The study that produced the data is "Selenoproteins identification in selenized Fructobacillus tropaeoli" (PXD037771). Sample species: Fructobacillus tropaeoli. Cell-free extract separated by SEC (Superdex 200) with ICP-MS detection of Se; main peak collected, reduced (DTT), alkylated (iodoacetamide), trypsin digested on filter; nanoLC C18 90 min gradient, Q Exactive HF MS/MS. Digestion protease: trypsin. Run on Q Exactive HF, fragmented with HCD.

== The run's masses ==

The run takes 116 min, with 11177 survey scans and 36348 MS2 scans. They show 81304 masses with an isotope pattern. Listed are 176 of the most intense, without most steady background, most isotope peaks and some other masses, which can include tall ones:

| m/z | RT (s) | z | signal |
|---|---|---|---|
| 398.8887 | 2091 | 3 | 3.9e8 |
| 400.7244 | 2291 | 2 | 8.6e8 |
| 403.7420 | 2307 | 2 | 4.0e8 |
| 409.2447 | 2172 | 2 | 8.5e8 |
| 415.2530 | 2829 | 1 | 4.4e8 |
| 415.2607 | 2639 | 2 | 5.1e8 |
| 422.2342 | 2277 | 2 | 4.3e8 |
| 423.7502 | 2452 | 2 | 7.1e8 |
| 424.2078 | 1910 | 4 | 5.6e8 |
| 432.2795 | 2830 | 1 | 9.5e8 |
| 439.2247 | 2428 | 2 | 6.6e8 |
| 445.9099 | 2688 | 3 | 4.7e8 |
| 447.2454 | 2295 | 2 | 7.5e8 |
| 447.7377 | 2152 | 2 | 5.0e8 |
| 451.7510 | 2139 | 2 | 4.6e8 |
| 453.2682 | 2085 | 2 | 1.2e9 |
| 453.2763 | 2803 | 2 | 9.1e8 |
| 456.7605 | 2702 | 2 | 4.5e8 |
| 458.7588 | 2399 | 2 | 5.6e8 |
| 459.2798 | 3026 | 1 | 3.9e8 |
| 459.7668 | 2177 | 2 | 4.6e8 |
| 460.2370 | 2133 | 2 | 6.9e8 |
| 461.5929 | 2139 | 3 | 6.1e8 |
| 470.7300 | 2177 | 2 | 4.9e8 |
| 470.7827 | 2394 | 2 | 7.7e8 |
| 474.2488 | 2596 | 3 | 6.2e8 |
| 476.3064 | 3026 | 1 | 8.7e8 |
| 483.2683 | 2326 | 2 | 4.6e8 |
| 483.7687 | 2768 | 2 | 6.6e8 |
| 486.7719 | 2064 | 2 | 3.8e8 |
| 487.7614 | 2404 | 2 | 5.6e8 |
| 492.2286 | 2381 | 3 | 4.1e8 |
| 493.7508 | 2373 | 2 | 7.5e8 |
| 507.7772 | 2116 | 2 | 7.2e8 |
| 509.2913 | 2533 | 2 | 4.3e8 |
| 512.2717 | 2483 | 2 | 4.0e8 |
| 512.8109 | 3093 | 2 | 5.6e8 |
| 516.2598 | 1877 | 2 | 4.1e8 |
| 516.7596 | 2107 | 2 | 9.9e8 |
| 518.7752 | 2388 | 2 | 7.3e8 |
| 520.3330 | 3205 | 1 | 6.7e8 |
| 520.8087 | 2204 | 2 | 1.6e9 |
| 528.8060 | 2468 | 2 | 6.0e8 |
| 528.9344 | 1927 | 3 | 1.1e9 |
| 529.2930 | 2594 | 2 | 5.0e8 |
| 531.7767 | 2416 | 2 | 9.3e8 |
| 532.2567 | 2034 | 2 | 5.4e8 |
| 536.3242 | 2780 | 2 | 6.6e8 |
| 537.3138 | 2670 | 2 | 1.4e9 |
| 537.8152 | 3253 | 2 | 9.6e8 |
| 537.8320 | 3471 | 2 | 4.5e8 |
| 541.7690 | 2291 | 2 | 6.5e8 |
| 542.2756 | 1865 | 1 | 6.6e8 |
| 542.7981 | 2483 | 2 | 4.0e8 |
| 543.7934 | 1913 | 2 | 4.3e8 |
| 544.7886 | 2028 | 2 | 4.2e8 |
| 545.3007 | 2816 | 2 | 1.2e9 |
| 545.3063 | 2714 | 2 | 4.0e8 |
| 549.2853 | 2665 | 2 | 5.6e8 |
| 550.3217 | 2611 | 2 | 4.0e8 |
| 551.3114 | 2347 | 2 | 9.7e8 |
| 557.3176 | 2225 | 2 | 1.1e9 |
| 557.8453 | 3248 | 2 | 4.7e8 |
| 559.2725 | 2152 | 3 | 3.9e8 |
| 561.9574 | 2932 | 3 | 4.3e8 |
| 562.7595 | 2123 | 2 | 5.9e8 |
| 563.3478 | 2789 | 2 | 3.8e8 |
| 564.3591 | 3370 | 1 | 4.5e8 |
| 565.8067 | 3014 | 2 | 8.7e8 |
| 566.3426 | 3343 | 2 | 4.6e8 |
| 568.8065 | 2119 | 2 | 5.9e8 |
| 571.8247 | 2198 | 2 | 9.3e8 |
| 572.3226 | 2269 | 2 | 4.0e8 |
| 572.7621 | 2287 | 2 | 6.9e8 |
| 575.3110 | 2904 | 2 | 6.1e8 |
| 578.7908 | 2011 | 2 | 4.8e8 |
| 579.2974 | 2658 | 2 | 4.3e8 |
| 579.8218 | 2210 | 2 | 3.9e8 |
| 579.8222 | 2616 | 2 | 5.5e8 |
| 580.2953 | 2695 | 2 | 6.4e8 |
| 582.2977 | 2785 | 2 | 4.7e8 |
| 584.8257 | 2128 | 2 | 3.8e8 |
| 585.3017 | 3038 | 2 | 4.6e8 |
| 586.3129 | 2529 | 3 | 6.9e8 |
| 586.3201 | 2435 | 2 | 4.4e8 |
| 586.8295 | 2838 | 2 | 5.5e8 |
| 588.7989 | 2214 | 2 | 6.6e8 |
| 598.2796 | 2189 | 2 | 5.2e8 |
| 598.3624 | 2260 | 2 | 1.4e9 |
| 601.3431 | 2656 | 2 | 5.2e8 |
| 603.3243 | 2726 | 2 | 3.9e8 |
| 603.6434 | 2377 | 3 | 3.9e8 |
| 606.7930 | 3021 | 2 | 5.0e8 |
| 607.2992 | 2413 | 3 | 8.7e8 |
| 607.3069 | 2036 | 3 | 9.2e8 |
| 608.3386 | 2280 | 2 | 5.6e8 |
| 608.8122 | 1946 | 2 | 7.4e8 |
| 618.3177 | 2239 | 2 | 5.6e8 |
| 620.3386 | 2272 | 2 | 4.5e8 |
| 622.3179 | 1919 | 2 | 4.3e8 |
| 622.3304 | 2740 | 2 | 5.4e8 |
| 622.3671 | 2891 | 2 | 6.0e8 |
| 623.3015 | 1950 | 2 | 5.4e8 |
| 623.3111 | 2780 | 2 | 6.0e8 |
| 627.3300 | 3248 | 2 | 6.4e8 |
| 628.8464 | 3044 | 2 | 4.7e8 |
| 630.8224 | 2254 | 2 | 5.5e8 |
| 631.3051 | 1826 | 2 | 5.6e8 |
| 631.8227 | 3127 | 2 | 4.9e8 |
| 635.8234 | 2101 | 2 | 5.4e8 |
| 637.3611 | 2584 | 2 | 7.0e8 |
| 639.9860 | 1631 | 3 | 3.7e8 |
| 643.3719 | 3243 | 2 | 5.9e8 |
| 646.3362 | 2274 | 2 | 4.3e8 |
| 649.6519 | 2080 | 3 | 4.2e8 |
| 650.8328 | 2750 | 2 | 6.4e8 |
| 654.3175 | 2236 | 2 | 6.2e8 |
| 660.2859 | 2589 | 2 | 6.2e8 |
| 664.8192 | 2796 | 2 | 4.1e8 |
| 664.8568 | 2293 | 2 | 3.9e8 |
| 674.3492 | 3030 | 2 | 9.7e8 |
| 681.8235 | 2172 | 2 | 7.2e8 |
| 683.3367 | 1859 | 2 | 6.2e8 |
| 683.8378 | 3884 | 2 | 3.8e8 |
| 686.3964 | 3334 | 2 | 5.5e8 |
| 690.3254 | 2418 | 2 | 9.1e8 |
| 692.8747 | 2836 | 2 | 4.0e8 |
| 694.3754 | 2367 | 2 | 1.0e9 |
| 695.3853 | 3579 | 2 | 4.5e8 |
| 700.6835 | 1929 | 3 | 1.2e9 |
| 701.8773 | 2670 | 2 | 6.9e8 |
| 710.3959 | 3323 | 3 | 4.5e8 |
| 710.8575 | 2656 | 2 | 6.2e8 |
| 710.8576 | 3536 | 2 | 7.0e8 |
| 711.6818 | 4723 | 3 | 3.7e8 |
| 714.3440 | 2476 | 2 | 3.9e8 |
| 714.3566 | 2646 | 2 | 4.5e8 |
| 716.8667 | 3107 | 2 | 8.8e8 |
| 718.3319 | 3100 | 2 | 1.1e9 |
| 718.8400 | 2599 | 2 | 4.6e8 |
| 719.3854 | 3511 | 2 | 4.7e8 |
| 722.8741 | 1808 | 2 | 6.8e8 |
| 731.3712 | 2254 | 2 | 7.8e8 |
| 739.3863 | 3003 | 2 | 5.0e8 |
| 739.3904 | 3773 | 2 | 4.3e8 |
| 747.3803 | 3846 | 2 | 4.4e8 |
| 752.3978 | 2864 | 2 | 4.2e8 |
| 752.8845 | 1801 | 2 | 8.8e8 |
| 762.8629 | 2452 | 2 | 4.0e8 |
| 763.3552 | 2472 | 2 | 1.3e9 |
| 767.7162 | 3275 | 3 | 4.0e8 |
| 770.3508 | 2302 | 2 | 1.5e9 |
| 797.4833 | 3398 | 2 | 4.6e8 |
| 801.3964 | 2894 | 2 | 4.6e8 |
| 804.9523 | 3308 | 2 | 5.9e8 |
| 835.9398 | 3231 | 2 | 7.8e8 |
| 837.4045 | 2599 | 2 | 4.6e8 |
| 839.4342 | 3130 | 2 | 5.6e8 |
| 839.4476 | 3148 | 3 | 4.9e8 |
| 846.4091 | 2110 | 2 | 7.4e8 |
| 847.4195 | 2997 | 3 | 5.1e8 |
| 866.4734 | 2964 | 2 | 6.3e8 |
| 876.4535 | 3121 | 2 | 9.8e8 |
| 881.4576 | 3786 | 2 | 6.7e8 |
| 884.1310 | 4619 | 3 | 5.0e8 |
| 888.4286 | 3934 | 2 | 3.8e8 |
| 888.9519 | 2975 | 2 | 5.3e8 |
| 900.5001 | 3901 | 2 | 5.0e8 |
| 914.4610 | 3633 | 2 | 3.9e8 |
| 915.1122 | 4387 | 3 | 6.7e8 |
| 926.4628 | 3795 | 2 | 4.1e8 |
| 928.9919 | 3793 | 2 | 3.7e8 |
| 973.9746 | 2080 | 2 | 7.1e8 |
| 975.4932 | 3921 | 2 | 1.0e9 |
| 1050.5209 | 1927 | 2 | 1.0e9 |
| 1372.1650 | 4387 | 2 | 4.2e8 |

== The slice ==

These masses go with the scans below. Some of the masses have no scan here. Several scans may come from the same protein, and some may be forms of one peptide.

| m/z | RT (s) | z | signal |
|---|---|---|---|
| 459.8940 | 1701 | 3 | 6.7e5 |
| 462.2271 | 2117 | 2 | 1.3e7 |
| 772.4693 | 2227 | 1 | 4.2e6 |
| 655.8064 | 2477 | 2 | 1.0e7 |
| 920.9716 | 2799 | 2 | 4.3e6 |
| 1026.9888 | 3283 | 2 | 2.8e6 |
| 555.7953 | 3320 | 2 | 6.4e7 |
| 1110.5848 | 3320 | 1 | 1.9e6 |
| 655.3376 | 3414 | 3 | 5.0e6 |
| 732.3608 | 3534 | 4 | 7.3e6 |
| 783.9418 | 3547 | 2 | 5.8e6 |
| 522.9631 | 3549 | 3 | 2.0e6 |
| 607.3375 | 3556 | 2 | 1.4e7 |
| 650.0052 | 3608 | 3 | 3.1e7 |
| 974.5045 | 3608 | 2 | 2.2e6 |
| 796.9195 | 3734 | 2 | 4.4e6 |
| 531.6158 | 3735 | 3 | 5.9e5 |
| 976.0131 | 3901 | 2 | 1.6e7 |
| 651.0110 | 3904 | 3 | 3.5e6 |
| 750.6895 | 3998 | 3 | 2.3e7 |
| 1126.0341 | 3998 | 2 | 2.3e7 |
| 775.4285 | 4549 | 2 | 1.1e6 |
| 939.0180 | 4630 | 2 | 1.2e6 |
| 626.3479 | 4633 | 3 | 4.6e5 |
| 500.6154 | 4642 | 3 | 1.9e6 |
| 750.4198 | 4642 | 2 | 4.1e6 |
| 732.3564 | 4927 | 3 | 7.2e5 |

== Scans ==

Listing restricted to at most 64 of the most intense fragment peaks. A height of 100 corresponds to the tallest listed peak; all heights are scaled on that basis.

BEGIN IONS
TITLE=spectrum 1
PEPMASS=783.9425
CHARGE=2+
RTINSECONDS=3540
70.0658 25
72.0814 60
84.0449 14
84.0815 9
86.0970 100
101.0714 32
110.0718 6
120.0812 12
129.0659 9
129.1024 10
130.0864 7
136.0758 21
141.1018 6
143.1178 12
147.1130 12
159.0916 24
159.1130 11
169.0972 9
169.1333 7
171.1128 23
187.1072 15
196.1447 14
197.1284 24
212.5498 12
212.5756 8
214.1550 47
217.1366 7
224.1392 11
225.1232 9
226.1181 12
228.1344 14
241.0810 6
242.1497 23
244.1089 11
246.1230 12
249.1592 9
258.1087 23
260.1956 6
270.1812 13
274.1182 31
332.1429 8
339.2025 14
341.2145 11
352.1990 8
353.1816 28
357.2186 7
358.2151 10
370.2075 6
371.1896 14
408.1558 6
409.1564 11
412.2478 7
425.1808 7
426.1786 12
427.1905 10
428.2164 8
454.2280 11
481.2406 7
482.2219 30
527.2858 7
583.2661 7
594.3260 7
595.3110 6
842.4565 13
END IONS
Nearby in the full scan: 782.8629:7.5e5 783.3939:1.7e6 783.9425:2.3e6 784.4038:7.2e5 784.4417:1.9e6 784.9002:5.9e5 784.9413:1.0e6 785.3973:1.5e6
Peaks accounted for: y1 = 147.1130, y2 = 260.1956, y7 = 842.4565, b2 = 242.1497, b3 = 370.2075, y1-H2O = 129.1024, y1-NH3 = 130.0864, b2-H2O = 224.1392, b2-NH3 = 225.1232, b3-H2O = 352.1990, b3-NH3 = 353.1816, b4-H2O = 481.2406, b4-NH3 = 482.2219, b5-H2O = 594.3260, b5-NH3 = 595.3110, a1 = 101.0714, a2 = 214.1550, internal IPQ = 339.2025, internal IQE = 371.1896, internal PQID = 454.2280, imm. P = 70.0658, imm. E-H2O = 84.0449, imm. K-NH3 = 84.0815, imm. L/I = 86.0970
Top hit: QIQELIPQIDELK
Estimated confidence: very likely, 90%

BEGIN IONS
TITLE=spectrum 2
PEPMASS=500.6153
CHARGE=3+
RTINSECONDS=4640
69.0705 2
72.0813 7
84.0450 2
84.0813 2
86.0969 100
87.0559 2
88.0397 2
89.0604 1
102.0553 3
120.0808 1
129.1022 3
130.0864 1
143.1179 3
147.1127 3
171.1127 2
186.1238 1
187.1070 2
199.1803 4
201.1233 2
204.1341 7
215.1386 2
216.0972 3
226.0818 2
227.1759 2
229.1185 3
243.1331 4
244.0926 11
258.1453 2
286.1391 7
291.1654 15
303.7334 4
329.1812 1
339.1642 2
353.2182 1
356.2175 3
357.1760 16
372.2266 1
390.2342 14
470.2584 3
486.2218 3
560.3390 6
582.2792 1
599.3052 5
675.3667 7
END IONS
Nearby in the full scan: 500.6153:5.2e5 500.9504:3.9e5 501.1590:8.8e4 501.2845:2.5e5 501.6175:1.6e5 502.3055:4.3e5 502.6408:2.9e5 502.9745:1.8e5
Peaks accounted for: y1 = 147.1127, y2 = 204.1341, y3 = 291.1654, y4 = 390.2342, y6 = 560.3390, y7 = 675.3667, b2 = 244.0926, b3 = 357.1760, b4 = 470.2584, b5 = 599.3052, y1-H2O = 129.1022, y1-NH3 = 130.0864, y2-H2O = 186.1238, y2-NH3 = 187.1070, y4-H2O = 372.2266, b2-H2O = 226.0818, b3-H2O = 339.1642, b5-NH3 = 582.2792, a1 = 87.0559, a2 = 216.0972, a3 = 329.1812, internal GI-CO = 143.1179, internal GI = 171.1127, internal II-CO = 199.1803, internal LD-CO = 201.1233, internal EI-CO = 215.1386, internal II = 227.1759, internal LD = 229.1185, internal EI = 243.1331, internal LDG = 286.1391, internal EII = 356.2175, imm. V = 72.0813, imm. E-H2O = 84.0450, imm. K-NH3 = 84.0813, imm. L/I = 86.0969, imm. D = 88.0397, imm. E = 102.0553
Top hit: NEIIEILDGIVSGK
Estimated confidence: near certain, 99%

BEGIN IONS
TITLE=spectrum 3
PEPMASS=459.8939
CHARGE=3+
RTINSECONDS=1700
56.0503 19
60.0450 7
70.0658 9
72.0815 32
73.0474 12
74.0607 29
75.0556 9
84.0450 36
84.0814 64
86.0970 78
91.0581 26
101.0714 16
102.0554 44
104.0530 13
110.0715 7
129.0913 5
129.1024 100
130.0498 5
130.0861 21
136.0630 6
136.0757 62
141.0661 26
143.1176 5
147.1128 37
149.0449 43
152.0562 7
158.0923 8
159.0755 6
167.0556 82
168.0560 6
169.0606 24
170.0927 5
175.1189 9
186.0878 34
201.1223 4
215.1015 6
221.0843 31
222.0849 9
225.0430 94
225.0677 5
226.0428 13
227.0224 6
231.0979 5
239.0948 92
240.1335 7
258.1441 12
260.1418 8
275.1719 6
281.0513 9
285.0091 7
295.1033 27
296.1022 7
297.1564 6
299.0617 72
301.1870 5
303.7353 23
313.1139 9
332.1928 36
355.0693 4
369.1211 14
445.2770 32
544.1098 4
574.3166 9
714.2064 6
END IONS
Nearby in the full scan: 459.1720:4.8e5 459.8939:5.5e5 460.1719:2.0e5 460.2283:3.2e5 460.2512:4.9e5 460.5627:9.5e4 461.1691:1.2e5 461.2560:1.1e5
Peaks accounted for: y1 = 147.1128, y1++ = 74.0607, y2 = 275.1719, y3 = 332.1928, y4 = 445.2770, y5 = 574.3166, b2 = 186.0878, y1-H2O = 129.1024, y1-NH3 = 130.0861, y2-NH3 = 258.1441, b2-NH3 = 169.0606, a2 = 158.0923, imm. E-H2O = 84.0450, imm. K-NH3 = 84.0814, imm. L/I = 86.0970, imm. Q = 101.0714, imm. E = 102.0554, imm. M = 104.0530
Top hit: ANMKEETELGQK
Estimated confidence: very likely, 95%

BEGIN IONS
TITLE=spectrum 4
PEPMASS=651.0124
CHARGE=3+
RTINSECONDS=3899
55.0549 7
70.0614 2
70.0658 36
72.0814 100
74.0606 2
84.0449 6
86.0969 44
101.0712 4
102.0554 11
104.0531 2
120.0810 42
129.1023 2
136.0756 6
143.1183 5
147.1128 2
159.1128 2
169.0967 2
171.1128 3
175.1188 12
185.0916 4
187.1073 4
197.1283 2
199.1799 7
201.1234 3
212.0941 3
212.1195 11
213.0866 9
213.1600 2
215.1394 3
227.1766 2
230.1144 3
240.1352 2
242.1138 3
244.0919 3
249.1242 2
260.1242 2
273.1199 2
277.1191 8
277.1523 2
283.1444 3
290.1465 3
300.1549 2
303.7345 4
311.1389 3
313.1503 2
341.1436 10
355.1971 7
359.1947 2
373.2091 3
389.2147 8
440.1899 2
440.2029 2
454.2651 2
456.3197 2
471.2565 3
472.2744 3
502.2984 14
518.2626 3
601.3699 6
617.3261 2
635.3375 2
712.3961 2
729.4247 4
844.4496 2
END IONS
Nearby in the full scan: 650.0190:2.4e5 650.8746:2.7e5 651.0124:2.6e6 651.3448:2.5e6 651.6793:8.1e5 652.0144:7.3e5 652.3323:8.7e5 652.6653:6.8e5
Peaks accounted for: y1 = 175.1188, y2 = 290.1465, y3 = 389.2147, y4 = 502.2984, y5 = 601.3699, y6 = 729.4247, y7 = 844.4496, y8++ = 471.2565, b2 = 187.1073, b4 = 359.1947, b5 = 472.2744, b6 = 635.3375, y2-NH3 = 273.1199, y6-NH3 = 712.3961, b2-H2O = 169.0967, b3-H2O = 240.1352, b5-H2O = 454.2651, b6-H2O = 617.3261, a2 = 159.1128, internal PD-CO = 185.0916, internal VP = 197.1283, internal PD = 213.0866, internal VL = 213.1600, internal TL = 215.1394, internal SAT-H2O = 242.1138, internal DQ = 244.0919, internal FE-CO = 249.1242, internal SAT = 260.1242, internal FE = 277.1191, internal LY = 277.1523, internal YF-CO = 283.1444, internal YF = 311.1389, internal PDQ = 341.1436, internal SATL = 373.2091, imm. P = 70.0658, imm. V = 72.0814, imm. T = 74.0606, imm. E-H2O = 84.0449, imm. L/I = 86.0969, imm. Q = 101.0712, imm. E = 102.0554, imm. F = 120.0810, imm. Y = 136.0756
Top hit: VSATLYFEVPDQVLVDR
Estimated confidence: near certain, 99%

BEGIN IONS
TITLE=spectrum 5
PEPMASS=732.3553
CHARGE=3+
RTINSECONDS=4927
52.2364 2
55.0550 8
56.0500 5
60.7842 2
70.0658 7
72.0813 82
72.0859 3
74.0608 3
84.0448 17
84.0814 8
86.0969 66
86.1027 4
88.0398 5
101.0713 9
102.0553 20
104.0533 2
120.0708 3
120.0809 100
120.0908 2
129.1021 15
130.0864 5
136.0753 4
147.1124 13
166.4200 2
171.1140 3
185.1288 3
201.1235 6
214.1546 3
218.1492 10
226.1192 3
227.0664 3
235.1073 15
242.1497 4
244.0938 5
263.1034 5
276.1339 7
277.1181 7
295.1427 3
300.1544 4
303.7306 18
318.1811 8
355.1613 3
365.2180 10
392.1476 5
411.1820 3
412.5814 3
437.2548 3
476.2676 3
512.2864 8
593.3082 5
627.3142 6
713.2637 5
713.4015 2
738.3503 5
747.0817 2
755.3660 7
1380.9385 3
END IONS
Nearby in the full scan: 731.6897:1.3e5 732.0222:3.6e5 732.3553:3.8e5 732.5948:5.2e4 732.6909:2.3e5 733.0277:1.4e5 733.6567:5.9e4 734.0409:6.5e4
Peaks accounted for: y1 = 147.1124, y1++ = 74.0608, y2 = 218.1492, y3 = 365.2180, y4 = 512.2864, y5 = 627.3142, y6 = 755.3660, b2 = 171.1140, b3 = 318.1811, b5 = 593.3082, y1-H2O = 129.1021, y1-NH3 = 130.0864, y2-NH3 = 201.1235, y6-NH3 = 738.3503, internal IA = 185.1288, internal QI-CO = 214.1546, internal DF-CO = 235.1073, internal QI = 242.1497, internal QD = 244.0938, internal DF = 263.1034, internal FQ = 276.1339, internal FE = 277.1181, internal FF = 295.1427, internal IAD = 300.1544, internal DFE = 392.1476, imm. V = 72.0813, imm. E-H2O = 84.0448, imm. K-NH3 = 84.0814, imm. L/I = 86.0969, imm. D = 88.0398, imm. Q = 101.0713, imm. E = 102.0553, imm. F = 120.0809
Top hit: LGFFQIADFEDGVQDFFAK with an M+1 precursor
Estimated confidence: near certain, 99%

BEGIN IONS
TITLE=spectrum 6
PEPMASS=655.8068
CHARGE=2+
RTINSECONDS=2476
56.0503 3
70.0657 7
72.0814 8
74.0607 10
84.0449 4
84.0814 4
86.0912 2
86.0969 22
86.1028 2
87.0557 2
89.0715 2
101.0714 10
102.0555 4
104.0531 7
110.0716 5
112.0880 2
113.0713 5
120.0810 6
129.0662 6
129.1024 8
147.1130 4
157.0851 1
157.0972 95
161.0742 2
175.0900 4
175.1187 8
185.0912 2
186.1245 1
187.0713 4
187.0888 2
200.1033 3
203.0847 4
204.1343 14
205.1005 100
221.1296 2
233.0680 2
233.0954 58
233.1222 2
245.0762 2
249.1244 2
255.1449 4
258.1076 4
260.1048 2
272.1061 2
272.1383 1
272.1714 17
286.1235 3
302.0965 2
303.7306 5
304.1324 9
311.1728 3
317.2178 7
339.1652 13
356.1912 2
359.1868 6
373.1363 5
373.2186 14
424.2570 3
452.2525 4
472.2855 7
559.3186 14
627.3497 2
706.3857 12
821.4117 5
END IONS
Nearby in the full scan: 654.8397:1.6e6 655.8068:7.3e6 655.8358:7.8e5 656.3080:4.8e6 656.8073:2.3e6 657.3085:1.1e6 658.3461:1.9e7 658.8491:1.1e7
Peaks accounted for: y1 = 175.1187, y2 = 272.1714, y3 = 373.2186, y4 = 472.2855, y5 = 559.3186, y6 = 706.3857, y7 = 821.4117, b2 = 233.0954, b3 = 304.1324, y2-NH3 = 255.1449, y3-NH3 = 356.1912, b3-H2O = 286.1235, a1 = 74.0607, a2 = 205.1005, internal AG-CO = 101.0714, internal AG = 129.0662, internal MA-CO = 175.0900, internal GE = 187.0713, internal MA = 203.0847, internal ED = 245.0762, internal AGE = 258.1076, internal MAG = 260.1048, internal GED = 302.0965, internal AGED = 373.1363, imm. P = 70.0657, imm. V = 72.0814, imm. E-H2O = 84.0449, imm. E = 102.0555, imm. M = 104.0531, imm. R-NH3 = 112.0880, imm. F = 120.0810
Top hit: TMAGEDFSVTPR
Estimated confidence: near certain, 99%

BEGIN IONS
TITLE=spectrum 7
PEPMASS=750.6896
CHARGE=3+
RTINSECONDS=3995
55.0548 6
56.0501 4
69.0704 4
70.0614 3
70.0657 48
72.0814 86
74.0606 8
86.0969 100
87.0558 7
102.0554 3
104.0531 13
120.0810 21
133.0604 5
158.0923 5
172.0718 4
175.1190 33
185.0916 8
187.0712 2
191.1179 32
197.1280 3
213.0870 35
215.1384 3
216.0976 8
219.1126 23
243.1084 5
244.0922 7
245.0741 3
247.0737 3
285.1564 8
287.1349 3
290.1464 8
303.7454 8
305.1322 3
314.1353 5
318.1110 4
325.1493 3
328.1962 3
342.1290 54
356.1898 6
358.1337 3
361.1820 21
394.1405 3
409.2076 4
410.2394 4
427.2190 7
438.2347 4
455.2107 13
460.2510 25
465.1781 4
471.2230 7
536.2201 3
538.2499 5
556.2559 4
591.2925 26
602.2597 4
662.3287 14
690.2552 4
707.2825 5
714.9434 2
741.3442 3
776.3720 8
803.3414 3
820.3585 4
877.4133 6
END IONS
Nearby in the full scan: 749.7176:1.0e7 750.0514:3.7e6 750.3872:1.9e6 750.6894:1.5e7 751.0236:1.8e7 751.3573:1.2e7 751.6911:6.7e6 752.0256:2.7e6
Peaks accounted for: y1 = 175.1190, y2 = 290.1464, y3 = 361.1820, y4 = 460.2510, y5 = 591.2925, y6 = 662.3287, y7 = 776.3720, y8 = 877.4133, b2 = 219.1126, b4 = 465.1781, b5 = 536.2201, b7 = 707.2825, b8 = 820.3585, y1-NH3 = 158.0923, b7-NH3 = 690.2552, b8-NH3 = 803.3414, a2 = 191.1179, internal GN = 172.0718, internal PD-CO = 185.0916, internal DA = 187.0712, internal VP = 197.1280, internal PD = 213.0870, internal IT = 215.1384, internal TN = 216.0976, internal AGN = 243.1084, internal DAG = 244.0922, internal MD = 247.0737, internal GNL = 285.1564, internal TNA = 287.1349, internal MDA = 318.1110, internal PDE = 342.1290, internal AGNL = 356.1898, internal DAGN = 358.1337, internal FMD = 394.1405, internal PDEI = 455.2107, imm. P = 70.0657, imm. V = 72.0814, imm. T = 74.0606, imm. L/I = 86.0969, imm. N = 87.0558, imm. E = 102.0554, imm. M = 104.0531, imm. F = 120.0810
Top hit: AFMDAGNLVPDEITNAMVADR
Estimated confidence: near certain, 99%

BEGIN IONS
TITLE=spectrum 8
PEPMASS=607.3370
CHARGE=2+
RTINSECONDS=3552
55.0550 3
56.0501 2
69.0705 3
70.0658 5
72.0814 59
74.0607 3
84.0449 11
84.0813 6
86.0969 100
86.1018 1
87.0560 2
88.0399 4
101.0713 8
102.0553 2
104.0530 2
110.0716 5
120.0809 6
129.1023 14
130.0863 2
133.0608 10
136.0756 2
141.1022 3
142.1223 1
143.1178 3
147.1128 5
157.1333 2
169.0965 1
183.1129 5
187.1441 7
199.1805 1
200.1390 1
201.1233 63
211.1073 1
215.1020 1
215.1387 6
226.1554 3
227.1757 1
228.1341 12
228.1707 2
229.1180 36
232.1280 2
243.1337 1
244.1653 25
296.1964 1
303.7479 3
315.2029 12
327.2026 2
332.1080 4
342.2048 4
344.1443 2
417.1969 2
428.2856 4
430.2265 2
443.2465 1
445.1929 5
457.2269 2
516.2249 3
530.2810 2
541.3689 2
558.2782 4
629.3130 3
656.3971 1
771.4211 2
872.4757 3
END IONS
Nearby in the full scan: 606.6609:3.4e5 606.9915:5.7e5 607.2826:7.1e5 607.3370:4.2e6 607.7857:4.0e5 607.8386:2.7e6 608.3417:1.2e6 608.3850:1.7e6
Peaks accounted for: y1 = 147.1128, y2 = 244.1653, y3 = 315.2029, y4 = 428.2856, y5 = 541.3689, y6 = 656.3971, y7 = 771.4211, y8 = 872.4757, b2 = 229.1180, b3 = 342.2048, b4 = 443.2465, b5 = 558.2782, y1-H2O = 129.1023, y1-NH3 = 130.0863, y2-H2O = 226.1554, b2-H2O = 211.1073, a1 = 88.0399, a2 = 201.1233, a5 = 530.2810, internal AP-CO = 141.1022, internal AP = 169.0965, internal IT-CO = 187.1441, internal LI-CO = 199.1805, internal IT = 215.1387, internal LI = 227.1757, internal TDD = 332.1080, internal DDI = 344.1443, internal ITDD = 445.1929, internal DDIL = 457.2269, imm. P = 70.0658, imm. T = 74.0607, imm. K-NH3 = 84.0813, imm. L/I = 86.0969
Top hit: DLITDDILAPK
Estimated confidence: near certain, 99%

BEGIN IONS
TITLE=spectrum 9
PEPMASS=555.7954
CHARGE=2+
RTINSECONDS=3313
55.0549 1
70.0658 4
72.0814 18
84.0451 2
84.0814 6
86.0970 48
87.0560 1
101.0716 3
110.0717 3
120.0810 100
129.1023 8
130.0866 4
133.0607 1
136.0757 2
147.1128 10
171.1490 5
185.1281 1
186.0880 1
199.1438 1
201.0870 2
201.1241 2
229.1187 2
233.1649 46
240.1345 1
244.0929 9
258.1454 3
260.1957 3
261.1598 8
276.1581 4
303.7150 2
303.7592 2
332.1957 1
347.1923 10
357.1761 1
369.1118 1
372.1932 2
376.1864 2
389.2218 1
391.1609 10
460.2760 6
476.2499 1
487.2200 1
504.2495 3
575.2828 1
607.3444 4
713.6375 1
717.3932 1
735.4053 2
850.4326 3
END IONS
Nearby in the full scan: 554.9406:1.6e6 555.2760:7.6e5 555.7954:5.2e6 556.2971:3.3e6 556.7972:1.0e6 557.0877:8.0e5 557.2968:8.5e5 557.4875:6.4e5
Peaks accounted for: y1 = 147.1128, y2 = 276.1581, y3 = 347.1923, y4 = 460.2760, y5 = 607.3444, y6 = 735.4053, y7 = 850.4326, b2 = 261.1598, b3 = 376.1864, b4 = 504.2495, y1-H2O = 129.1023, y1-NH3 = 130.0866, y2-H2O = 258.1454, y6-H2O = 717.3932, b4-NH3 = 487.2200, a2 = 233.1649, a4 = 476.2499, internal LA = 185.1281, internal AE = 201.0870, internal LD-CO = 201.1241, internal LD = 229.1187, internal DQ = 244.0929, internal FLA = 332.1957, internal LDQ = 357.1761, internal DQF = 391.1609, imm. E-H2O = 84.0451, imm. K-NH3 = 84.0814, imm. L/I = 86.0970, imm. Q = 101.0716, imm. F = 120.0810
Top hit: FLDQFLAEK
Estimated confidence: near certain, 99%

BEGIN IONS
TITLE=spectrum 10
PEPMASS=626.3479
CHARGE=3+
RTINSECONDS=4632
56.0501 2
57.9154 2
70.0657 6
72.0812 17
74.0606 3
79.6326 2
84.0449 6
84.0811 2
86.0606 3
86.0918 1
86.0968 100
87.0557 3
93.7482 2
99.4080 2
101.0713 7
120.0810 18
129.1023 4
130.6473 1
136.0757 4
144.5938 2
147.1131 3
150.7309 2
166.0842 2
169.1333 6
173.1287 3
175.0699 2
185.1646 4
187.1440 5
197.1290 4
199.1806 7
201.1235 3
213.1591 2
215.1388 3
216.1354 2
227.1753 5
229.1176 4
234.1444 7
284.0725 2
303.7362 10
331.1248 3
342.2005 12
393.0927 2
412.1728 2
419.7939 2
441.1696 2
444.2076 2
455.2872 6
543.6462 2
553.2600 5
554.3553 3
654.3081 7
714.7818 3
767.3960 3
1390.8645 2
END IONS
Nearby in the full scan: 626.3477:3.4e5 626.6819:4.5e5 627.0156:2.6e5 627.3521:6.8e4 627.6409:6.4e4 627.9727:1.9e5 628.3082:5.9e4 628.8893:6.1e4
Peaks accounted for: y1 = 147.1131, y1++ = 74.0606, y2 = 234.1444, y5 = 553.2600, y6 = 654.3081, y7 = 767.3960, b2 = 229.1176, b3 = 342.2005, b4 = 455.2872, y1-H2O = 129.1023, y2-H2O = 216.1354, y3-H2O++ = 166.0842, a2 = 201.1235, internal IV-CO = 185.1646, internal LT-CO = 187.1440, internal LT-H2O = 197.1290, internal LI-CO = 199.1806, internal IV = 213.1591, internal LT = 215.1388, internal LI = 227.1753, internal SDQ = 331.1248, internal SDQL = 444.2076, imm. V = 72.0812, imm. Q-NH3 = 84.0449, imm. K-NH3 = 84.0811, imm. L/I = 86.0968, imm. Q = 101.0713, imm. F = 120.0810
Top hit: LDLIIVSDQLLTGFDSK
Estimated confidence: near certain, 98%

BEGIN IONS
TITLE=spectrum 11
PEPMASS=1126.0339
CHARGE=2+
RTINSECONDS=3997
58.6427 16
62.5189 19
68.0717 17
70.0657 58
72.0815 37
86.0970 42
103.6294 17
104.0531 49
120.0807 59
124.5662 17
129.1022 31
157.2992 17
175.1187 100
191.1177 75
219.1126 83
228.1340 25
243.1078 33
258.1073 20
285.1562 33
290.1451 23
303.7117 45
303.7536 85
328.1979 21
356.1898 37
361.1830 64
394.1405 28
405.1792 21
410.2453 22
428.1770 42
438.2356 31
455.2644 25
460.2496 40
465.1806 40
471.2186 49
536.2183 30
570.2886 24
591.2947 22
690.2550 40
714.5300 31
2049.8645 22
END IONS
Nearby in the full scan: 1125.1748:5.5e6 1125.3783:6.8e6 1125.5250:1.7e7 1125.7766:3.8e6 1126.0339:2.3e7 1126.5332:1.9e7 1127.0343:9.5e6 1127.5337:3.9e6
Peaks accounted for: y1 = 175.1187, y2 = 290.1451, y3 = 361.1830, y4 = 460.2496, y5 = 591.2947, b2 = 219.1126, b4 = 465.1806, b5 = 536.2183, b7-NH3 = 690.2550, a2 = 191.1177, internal NL = 228.1340, internal AGN = 243.1078, internal GNL = 285.1562, internal AGNL = 356.1898, internal FMD = 394.1405, imm. P = 70.0657, imm. V = 72.0815, imm. L/I = 86.0970, imm. M = 104.0531, imm. F = 120.0807
Top hit: AFMDAGNLVPDEITNAMVADR with an M+1 precursor
Estimated confidence: very likely, 90%

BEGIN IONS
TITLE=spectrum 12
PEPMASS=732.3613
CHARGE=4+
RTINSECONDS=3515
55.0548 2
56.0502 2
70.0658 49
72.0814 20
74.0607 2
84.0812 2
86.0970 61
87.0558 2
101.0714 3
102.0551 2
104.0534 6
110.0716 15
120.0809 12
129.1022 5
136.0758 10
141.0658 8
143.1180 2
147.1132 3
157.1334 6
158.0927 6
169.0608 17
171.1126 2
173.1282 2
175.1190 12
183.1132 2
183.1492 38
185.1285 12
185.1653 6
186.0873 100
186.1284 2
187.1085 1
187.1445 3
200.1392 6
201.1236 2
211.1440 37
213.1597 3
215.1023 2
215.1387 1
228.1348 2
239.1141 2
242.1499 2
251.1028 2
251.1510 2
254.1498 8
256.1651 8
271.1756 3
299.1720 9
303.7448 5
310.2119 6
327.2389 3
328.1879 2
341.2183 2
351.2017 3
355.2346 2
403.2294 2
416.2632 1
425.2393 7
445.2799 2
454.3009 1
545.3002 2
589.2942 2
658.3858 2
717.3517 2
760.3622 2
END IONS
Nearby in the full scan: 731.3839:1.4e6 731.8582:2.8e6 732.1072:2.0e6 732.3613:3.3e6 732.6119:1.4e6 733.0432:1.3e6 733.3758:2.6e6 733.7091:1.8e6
Peaks accounted for: y1 = 175.1190, y3 = 403.2294, y5 = 589.2942, y7 = 760.3622, b2 = 186.0873, b3 = 299.1720, b2-NH3 = 169.0608, a2 = 158.0927, a3 = 271.1756, internal LP-CO = 183.1492, internal LV-CO = 185.1653, internal VD-CO = 187.1085, internal TI-CO = 187.1445, internal NL-CO = 200.1392, internal LP = 211.1440, internal LV = 213.1597, internal VD = 215.1023, internal TI = 215.1387, internal NL = 228.1348, internal HT = 239.1141, internal LH = 251.1510, internal PLV = 310.2119, internal LVD = 328.1879, internal PLVD = 425.2393, imm. P = 70.0658, imm. V = 72.0814, imm. T = 74.0607, imm. L/I = 86.0970, imm. N = 87.0558, imm. E = 102.0551, imm. H = 110.0716, imm. Y = 136.0758
Top hit: ANLPLVDYYENHGVLHTIDGNGELDR with an M+2 precursor
Estimated confidence: toss-up, 60%

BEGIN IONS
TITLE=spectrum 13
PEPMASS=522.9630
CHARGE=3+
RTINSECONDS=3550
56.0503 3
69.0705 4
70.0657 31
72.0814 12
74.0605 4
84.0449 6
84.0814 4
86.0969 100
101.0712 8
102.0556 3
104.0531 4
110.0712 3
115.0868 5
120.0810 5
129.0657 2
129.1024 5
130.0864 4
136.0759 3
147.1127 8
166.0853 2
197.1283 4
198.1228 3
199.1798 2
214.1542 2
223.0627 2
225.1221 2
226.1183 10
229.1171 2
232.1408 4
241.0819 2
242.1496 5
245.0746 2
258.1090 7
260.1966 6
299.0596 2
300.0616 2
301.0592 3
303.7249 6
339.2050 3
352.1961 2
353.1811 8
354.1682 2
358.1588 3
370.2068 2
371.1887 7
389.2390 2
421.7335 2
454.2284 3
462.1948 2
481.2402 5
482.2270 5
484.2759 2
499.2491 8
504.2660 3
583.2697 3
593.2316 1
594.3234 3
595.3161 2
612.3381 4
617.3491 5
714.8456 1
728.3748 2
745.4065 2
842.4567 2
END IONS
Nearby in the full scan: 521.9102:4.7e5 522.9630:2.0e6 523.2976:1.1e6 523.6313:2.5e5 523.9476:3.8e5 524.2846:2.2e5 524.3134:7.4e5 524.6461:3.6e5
Same neutral mass as scan 1, in a different charge state and at about the same time. Shared peaks include scan 1's b2, b3, y1, y2 and y7.
Peaks accounted for: y1 = 147.1127, y1++ = 74.0605, y2 = 260.1966, y3 = 389.2390, y4 = 504.2660, y5 = 617.3491, y6 = 745.4065, y7 = 842.4567, y7++ = 421.7335, b2 = 242.1496, b3 = 370.2068, b4 = 499.2491, b5 = 612.3381, y1-H2O = 129.1024, y1-NH3 = 130.0864, y6-NH3 = 728.3748, b2-NH3 = 225.1221, b3-H2O = 352.1961, b3-NH3 = 353.1811, b4-H2O = 481.2402, b4-NH3 = 482.2270, b5-H2O = 594.3234, a1 = 101.0712, a2 = 214.1542, internal PQ-CO = 198.1228, internal PQ = 226.1183, internal ID = 229.1171, internal DE = 245.0746, internal QE = 258.1090, internal IPQ = 339.2050, internal IDE = 358.1588, internal PQID = 454.2284, internal IQEL = 484.2759, internal PQIDE = 583.2697, imm. P = 70.0657, imm. E-H2O = 84.0449, imm. K-NH3 = 84.0814, imm. L/I = 86.0969, imm. E = 102.0556
Top hit: QIQELIPQIDELK
Estimated confidence: near certain, 99%

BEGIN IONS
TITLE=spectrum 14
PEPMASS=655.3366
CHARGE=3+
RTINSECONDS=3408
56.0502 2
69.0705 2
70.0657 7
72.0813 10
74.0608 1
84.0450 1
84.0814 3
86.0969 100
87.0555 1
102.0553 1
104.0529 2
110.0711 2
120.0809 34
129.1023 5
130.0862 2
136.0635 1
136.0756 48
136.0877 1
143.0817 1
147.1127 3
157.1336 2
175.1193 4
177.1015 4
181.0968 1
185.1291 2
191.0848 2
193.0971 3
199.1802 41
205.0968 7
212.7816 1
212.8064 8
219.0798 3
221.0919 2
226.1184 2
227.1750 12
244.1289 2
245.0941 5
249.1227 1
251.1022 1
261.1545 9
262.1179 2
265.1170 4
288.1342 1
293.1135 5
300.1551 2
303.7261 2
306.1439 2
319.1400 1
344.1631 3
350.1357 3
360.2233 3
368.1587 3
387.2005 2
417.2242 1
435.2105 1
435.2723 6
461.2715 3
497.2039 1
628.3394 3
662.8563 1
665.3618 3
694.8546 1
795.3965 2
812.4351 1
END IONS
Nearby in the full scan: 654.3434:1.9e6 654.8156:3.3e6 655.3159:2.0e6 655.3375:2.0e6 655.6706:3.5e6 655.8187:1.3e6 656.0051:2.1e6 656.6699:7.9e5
Peaks accounted for: y1 = 175.1193, y3 = 435.2723, y7 = 795.3965, y12++ = 694.8546, b2 = 227.1750, y12-CH4SO++ = 662.8563, a2 = 199.1802, internal IA-CO = 157.1336, internal IA = 185.1291, internal PM[+15.9949] = 245.0941, internal IAD = 300.1551, internal PM[+15.9949]V = 344.1631, internal ADY = 350.1357, imm. P = 70.0657, imm. V = 72.0813, imm. T = 74.0608, imm. L/I = 86.0969, imm. M = 104.0529, imm. H = 110.0711, imm. F = 120.0809, imm. Y = 136.0756
Top hit: IIADYPM[+15.9949]VHISTGDIFR
Estimated confidence: likely, 80%

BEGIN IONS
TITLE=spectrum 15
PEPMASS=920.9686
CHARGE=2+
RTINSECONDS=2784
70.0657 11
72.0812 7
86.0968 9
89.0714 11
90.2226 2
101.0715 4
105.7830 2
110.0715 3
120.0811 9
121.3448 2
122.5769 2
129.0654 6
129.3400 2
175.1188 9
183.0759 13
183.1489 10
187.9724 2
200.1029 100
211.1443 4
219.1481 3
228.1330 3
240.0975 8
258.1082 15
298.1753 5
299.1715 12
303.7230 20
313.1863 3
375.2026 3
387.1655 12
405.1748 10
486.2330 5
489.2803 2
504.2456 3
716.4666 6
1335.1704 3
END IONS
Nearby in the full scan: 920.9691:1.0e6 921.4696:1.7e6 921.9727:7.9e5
Peaks accounted for: y1 = 175.1188, y4 = 489.2803, b2 = 258.1082, b3 = 405.1748, b4 = 504.2456, b2-H2O = 240.0975, b3-H2O = 387.1655, b4-H2O = 486.2330, internal QLA = 313.1863, internal QFV = 375.2026, imm. V = 72.0812, imm. L/I = 86.0968, imm. Q = 101.0715, imm. H = 110.0715, imm. F = 120.0811
Top hit: EQFVQLAADVNHSVQR
Estimated confidence: very likely, 90%

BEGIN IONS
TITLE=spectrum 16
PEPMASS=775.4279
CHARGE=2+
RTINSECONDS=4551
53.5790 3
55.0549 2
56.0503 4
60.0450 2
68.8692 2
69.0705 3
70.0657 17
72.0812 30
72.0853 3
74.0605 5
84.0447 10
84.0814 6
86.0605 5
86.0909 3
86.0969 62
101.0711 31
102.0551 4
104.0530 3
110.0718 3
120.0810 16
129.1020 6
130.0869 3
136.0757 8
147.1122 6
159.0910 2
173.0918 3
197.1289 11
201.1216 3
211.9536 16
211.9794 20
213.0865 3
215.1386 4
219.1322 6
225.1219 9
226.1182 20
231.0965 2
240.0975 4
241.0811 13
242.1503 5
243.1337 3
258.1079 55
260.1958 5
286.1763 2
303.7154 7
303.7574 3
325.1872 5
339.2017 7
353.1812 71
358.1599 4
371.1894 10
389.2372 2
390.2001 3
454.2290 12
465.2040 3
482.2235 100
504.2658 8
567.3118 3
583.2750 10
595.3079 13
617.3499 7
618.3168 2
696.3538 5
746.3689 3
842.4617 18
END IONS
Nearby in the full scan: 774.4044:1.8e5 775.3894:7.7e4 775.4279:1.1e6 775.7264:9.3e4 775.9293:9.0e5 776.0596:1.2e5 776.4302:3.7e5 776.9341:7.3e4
Relative to scan 13, the neutral mass is about 17.03 Da lighter. The peaks in common include scan 13's y1, y2, y3, y4, y5 and y7. Moved by the same mass: that scan's b2 to 225.1219, b3 to 353.1812, b4 to 482.2235, b5 to 595.3079.
Peaks accounted for: y1 = 147.1122, y2 = 260.1958, y3 = 389.2372, y4 = 504.2658, y5 = 617.3499, y7 = 842.4617, b2 = 225.1219, b3 = 353.1812, b4 = 482.2235, b5 = 595.3079, y1-H2O = 129.1020, y1-NH3 = 130.0869, a1 = 84.0447, a2 = 197.1289, a3 = 325.1872, a4 = 454.2290, a5 = 567.3118, internal EL-CO = 215.1386, internal PQ = 226.1182, internal QE-H2O = 240.0975, internal IQ = 242.1503, internal EL = 243.1337, internal QE = 258.1079, internal IPQ = 339.2017, internal IDE = 358.1599, internal IQE = 371.1894, internal PQIDE = 583.2750, internal PQIDEL = 696.3538, imm. P = 70.0657, imm. K-NH3 = 84.0814, imm. L/I = 86.0969, imm. Q = 101.0711, imm. E = 102.0551
Top hit: [-17.0265]-QIQELIPQIDELK
Estimated confidence: near certain, 99%

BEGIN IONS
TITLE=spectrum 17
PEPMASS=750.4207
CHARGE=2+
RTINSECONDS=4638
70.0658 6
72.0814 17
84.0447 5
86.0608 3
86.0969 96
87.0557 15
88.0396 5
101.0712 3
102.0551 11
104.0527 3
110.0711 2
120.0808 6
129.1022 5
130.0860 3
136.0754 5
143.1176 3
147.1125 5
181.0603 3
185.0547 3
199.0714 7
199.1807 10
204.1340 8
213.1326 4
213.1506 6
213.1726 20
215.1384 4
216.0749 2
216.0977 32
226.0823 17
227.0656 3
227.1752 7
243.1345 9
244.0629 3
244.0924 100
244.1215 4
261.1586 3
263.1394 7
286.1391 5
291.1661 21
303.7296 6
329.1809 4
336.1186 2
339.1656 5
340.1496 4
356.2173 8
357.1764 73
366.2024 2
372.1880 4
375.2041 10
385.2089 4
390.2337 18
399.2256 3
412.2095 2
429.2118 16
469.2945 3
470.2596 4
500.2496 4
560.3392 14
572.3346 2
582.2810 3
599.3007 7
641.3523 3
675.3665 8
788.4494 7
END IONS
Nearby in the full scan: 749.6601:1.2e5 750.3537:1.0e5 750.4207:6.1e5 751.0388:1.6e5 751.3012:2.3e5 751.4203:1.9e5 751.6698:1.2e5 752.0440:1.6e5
The same neutral mass as scan 2, at another charge and at about the same time. Shared peaks include scan 2's b4, b5, y1, y2, y3, y4, y6 and y7.
Peaks accounted for: y1 = 147.1125, y2 = 204.1340, y3 = 291.1661, y4 = 390.2337, y6 = 560.3392, y7 = 675.3665, y8 = 788.4494, y11++ = 572.3346, b2 = 244.0924, b3 = 357.1764, b4 = 470.2596, b5 = 599.3007, y1-H2O = 129.1022, y1-NH3 = 130.0860, b2-H2O = 226.0823, b2-NH3 = 227.0656, b3-H2O = 339.1656, b3-NH3 = 340.1496, b5-NH3 = 582.2810, a1 = 87.0557, a2 = 216.0977, a3 = 329.1809, internal II-CO = 199.1807, internal EI-CO = 215.1384, internal II = 227.1752, internal EI = 243.1345, internal LDG = 286.1391, internal EII = 356.2173, internal DGIV = 385.2089, internal ILDG = 399.2256, imm. V = 72.0814, imm. E-H2O = 84.0447, imm. L/I = 86.0969, imm. D = 88.0396, imm. E = 102.0551
Top hit: NEIIEILDGIVSGK
Estimated confidence: near certain, 99%

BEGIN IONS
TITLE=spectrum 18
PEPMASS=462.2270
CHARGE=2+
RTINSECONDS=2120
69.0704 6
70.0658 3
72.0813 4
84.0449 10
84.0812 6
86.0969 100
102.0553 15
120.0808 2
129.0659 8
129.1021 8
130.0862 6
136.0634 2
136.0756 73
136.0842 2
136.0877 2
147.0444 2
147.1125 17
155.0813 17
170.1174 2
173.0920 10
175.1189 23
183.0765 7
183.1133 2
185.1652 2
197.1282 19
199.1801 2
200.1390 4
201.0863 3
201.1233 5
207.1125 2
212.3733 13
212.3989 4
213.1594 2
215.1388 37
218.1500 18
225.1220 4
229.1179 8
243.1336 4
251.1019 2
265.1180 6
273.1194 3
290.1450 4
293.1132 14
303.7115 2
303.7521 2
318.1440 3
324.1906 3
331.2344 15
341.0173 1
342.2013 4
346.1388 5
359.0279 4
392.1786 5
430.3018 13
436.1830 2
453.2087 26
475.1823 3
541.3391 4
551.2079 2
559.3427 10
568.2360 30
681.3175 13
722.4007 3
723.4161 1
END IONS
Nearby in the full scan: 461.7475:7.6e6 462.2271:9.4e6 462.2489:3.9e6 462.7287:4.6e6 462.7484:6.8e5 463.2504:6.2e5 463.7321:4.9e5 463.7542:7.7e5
Peaks accounted for: y1 = 175.1189, y2 = 290.1450, y3 = 453.2087, y4 = 568.2360, y5 = 681.3175, b2 = 243.1336, y2-NH3 = 273.1194, y3-NH3 = 436.1830, y4-NH3 = 551.2079, b2-H2O = 225.1220, a1 = 102.0553, a2 = 215.1388, internal ID-CO = 201.1233, internal ID = 229.1179, internal IID = 342.2013, internal IDY = 392.1786, imm. E-H2O = 84.0449, imm. L/I = 86.0969, imm. Y = 136.0756
Top hit: EIIDYDR
Estimated confidence: near certain, 99%

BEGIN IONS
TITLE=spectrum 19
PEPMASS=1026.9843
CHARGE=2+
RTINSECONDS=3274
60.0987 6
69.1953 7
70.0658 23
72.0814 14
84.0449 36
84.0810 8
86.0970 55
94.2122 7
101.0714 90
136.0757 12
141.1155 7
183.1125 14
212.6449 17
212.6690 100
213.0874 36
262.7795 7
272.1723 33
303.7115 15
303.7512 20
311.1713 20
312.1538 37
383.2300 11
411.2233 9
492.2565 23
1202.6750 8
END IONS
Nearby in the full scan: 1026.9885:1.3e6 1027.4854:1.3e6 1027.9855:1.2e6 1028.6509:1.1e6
Peaks accounted for: y2 = 272.1723, y4 = 492.2565, b2-H2O = 183.1125, b3-H2O = 311.1713, b3-NH3 = 312.1538, internal PDVV = 411.2233, imm. P = 70.0658, imm. V = 72.0814, imm. E-H2O = 84.0449, imm. L/I = 86.0970, imm. Q = 101.0714, imm. Y = 136.0757
Top hit: LSQPDVVENGFM[+15.9949]LDGYPR
Estimated confidence: toss-up, 60%

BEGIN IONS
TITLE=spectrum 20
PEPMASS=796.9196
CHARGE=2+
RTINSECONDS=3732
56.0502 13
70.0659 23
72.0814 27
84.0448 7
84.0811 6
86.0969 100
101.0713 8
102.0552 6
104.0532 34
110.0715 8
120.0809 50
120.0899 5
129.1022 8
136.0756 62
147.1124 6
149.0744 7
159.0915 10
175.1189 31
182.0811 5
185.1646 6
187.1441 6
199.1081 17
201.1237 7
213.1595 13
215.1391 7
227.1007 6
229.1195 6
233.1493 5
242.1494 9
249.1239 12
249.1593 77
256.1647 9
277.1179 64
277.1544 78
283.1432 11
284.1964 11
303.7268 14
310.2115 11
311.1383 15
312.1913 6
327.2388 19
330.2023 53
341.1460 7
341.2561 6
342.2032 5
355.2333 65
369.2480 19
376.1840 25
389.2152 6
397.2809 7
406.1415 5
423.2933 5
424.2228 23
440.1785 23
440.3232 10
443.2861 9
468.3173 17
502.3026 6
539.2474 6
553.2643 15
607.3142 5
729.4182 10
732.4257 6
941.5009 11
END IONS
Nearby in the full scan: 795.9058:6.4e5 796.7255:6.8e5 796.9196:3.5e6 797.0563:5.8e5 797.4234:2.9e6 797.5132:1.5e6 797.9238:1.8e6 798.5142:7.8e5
Against scan 4, this peptide measures about 358.19 Da lighter. The peaks in common include that scan's y1, y3, y4 and y6. Moved by the same mass: scan 4's b6 to 277.1544 (b2 here).
Peaks accounted for: y1 = 175.1189, y3 = 389.2152, y4 = 502.3026, y6 = 729.4182, y8 = 941.5009, b2 = 277.1544, b3 = 424.2228, b4 = 553.2643, a2 = 249.1593, internal VL-CO = 185.1646, internal EV-CO = 201.1237, internal VL = 213.1595, internal EV = 229.1195, internal FE-CO = 249.1239, internal FE = 277.1179, internal YF-CO = 283.1432, internal YF = 311.1383, internal PDQ = 341.1460, internal FEV = 376.1840, internal YFE = 440.1785, internal YFEV = 539.2474, imm. P = 70.0659, imm. V = 72.0814, imm. E-H2O = 84.0448, imm. L/I = 86.0969, imm. Q = 101.0713, imm. E = 102.0552, imm. F = 120.0809, imm. Y = 136.0756
Top hit: LYFEVPDQVLVDR
Estimated confidence: near certain, 99%

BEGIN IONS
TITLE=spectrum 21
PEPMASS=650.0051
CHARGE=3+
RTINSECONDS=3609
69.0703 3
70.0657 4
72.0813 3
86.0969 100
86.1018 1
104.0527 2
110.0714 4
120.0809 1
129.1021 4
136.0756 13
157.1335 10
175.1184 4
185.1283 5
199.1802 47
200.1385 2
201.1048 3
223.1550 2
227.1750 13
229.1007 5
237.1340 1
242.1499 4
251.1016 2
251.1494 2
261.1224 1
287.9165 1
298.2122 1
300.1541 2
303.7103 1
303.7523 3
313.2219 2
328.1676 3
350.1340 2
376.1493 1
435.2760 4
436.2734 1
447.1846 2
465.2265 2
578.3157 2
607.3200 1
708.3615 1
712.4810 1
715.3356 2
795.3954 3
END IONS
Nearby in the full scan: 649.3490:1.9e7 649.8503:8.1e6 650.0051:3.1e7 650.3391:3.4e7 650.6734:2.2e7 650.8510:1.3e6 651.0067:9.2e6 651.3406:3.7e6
Peaks accounted for: y1 = 175.1184, y3 = 435.2760, y5 = 607.3200, y6 = 708.3615, y7 = 795.3954, b2 = 227.1750, b3 = 298.2122, a2 = 199.1802, internal IA-CO = 157.1335, internal IA = 185.1283, internal PM-CO = 201.1048, internal HI-CO = 223.1550, internal PM = 229.1007, internal VH = 237.1340, internal HI = 251.1494, internal YP = 261.1224, internal IAD = 300.1541, internal PMV = 328.1676, internal ADY = 350.1340, internal DYP = 376.1493, internal ADYP = 447.1846, internal PMVH = 465.2265, imm. P = 70.0657, imm. V = 72.0813, imm. L/I = 86.0969, imm. M = 104.0527, imm. H = 110.0714, imm. F = 120.0809, imm. Y = 136.0756
Top hit: IIADYPMVHISTGDIFR
Estimated confidence: very likely, 90%

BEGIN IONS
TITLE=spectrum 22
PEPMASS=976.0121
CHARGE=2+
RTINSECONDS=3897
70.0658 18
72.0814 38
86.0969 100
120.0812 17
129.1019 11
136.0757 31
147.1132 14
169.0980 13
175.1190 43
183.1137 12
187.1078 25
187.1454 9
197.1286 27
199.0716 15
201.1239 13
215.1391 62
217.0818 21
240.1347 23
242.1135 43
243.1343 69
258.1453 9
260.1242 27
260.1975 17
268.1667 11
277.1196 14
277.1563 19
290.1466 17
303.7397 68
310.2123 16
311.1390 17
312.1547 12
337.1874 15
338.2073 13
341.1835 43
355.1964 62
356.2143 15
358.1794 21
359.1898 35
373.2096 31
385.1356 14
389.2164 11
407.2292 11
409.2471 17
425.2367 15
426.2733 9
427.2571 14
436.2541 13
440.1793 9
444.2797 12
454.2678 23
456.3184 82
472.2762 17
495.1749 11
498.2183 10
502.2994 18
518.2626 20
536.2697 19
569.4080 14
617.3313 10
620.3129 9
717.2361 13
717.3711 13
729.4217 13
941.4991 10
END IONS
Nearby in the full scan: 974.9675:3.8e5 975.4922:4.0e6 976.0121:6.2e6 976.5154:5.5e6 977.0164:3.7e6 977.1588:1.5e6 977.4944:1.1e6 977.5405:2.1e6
Same neutral mass as scan 4, in a different charge state and at about the same time. The peaks in common include that scan's b2, b4, b5, y1, y2, y3, y4 and y6.
Peaks accounted for: y1 = 175.1190, y2 = 290.1466, y3 = 389.2164, y4 = 502.2994, y6 = 729.4217, y8 = 941.4991, b2 = 187.1078, b3 = 258.1453, b4 = 359.1898, b5 = 472.2762, b2-H2O = 169.0980, b3-H2O = 240.1347, b4-H2O = 341.1835, b5-H2O = 454.2678, b6-H2O = 617.3313, a5 = 444.2797, internal SAT-H2O = 242.1135, internal SAT = 260.1242, internal VPD = 312.1547, internal SATL = 373.2096, internal VLVD = 427.2571, internal YFE = 440.1793, imm. P = 70.0658, imm. V = 72.0814, imm. L/I = 86.0969, imm. F = 120.0812, imm. Y = 136.0757
Top hit: VSATLYFEVPDQVLVDR
Estimated confidence: near certain, 99%

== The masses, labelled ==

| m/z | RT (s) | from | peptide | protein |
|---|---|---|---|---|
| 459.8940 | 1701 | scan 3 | ANMKEETELGQK | adk |
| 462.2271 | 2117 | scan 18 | EIIDYDR | Type I restriction enzyme endonuclease subunit (A0ABM9MXR0) |
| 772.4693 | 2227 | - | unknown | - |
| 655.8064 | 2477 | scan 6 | TMAGEDFSVTPR | Type I restriction enzyme endonuclease subunit (A0ABM9MXR0) |
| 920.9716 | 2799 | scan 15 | EQFVQLAADVNHSVQR | Type I restriction enzyme endonuclease subunit (A0ABM9MXR0) |
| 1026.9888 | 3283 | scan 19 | LSQPDVVENGFM[+15.9949]LDGYPR (uncertain) | adk, if the peptide is right |
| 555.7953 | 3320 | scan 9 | FLDQFLAEK | adk |
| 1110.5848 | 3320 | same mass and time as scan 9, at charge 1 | FLDQFLAEK | adk |
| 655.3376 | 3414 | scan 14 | IIADYPM[+15.9949]VHISTGDIFR (uncertain) | adk, if the peptide is right |
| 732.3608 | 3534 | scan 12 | ANLPLVDYYENHGVLHTIDGNGELDR with an M+2 precursor (uncertain) | adk, if the peptide is right |
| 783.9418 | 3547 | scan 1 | QIQELIPQIDELK | Type I restriction enzyme endonuclease subunit (A0ABM9MXR0) |
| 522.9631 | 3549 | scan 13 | QIQELIPQIDELK | Type I restriction enzyme endonuclease subunit (A0ABM9MXR0) |
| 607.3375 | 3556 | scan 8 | DLITDDILAPK | Type I restriction enzyme endonuclease subunit (A0ABM9MXR0) |
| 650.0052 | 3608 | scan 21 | IIADYPMVHISTGDIFR | adk |
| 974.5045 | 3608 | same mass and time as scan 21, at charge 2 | IIADYPMVHISTGDIFR | adk |
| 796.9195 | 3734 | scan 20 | LYFEVPDQVLVDR | adk |
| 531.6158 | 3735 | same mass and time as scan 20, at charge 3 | LYFEVPDQVLVDR | adk |
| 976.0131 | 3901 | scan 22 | VSATLYFEVPDQVLVDR | adk |
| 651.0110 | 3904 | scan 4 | VSATLYFEVPDQVLVDR | adk |
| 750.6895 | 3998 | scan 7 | AFMDAGNLVPDEITNAMVADR | adk |
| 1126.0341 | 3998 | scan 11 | AFMDAGNLVPDEITNAMVADR with an M+1 precursor | adk |
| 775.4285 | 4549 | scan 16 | [-17.0265]-QIQELIPQIDELK | Type I restriction enzyme endonuclease subunit (A0ABM9MXR0) |
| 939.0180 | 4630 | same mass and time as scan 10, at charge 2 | LDLIIVSDQLLTGFDSK | Type I restriction enzyme endonuclease subunit (A0ABM9MXR0) |
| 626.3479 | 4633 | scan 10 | LDLIIVSDQLLTGFDSK | Type I restriction enzyme endonuclease subunit (A0ABM9MXR0) |
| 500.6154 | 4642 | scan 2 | NEIIEILDGIVSGK | Type I restriction enzyme endonuclease subunit (A0ABM9MXR0) |
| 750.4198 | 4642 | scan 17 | NEIIEILDGIVSGK | Type I restriction enzyme endonuclease subunit (A0ABM9MXR0) |
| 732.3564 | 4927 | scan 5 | LGFFQIADFEDGVQDFFAK with an M+1 precursor | Type I restriction enzyme endonuclease subunit (A0ABM9MXR0) |

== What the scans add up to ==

- Scans 1, 2, 5, 6, 8, 10, 13, 15, 16, 17 and 18: 8 peptides of Type I restriction enzyme endonuclease subunit (R53137_KAKDMLNK_01138, A0ABM9MXR0). These scans cover residues 634-650, 731-741, 745-769, 775-790, 861-867, 900-913 and 985-1003 of its 1004 residues.
- Scans 3, 4, 7, 9, 11, 20, 21 and 22: 6 peptides of Adenylate kinase (adk, A0A3F3H3X8). These scans cover residues 22-50, 53-73, 98-106 and 110-126 of its 188 residues. Scans 12, 14 and 19 may belong here too.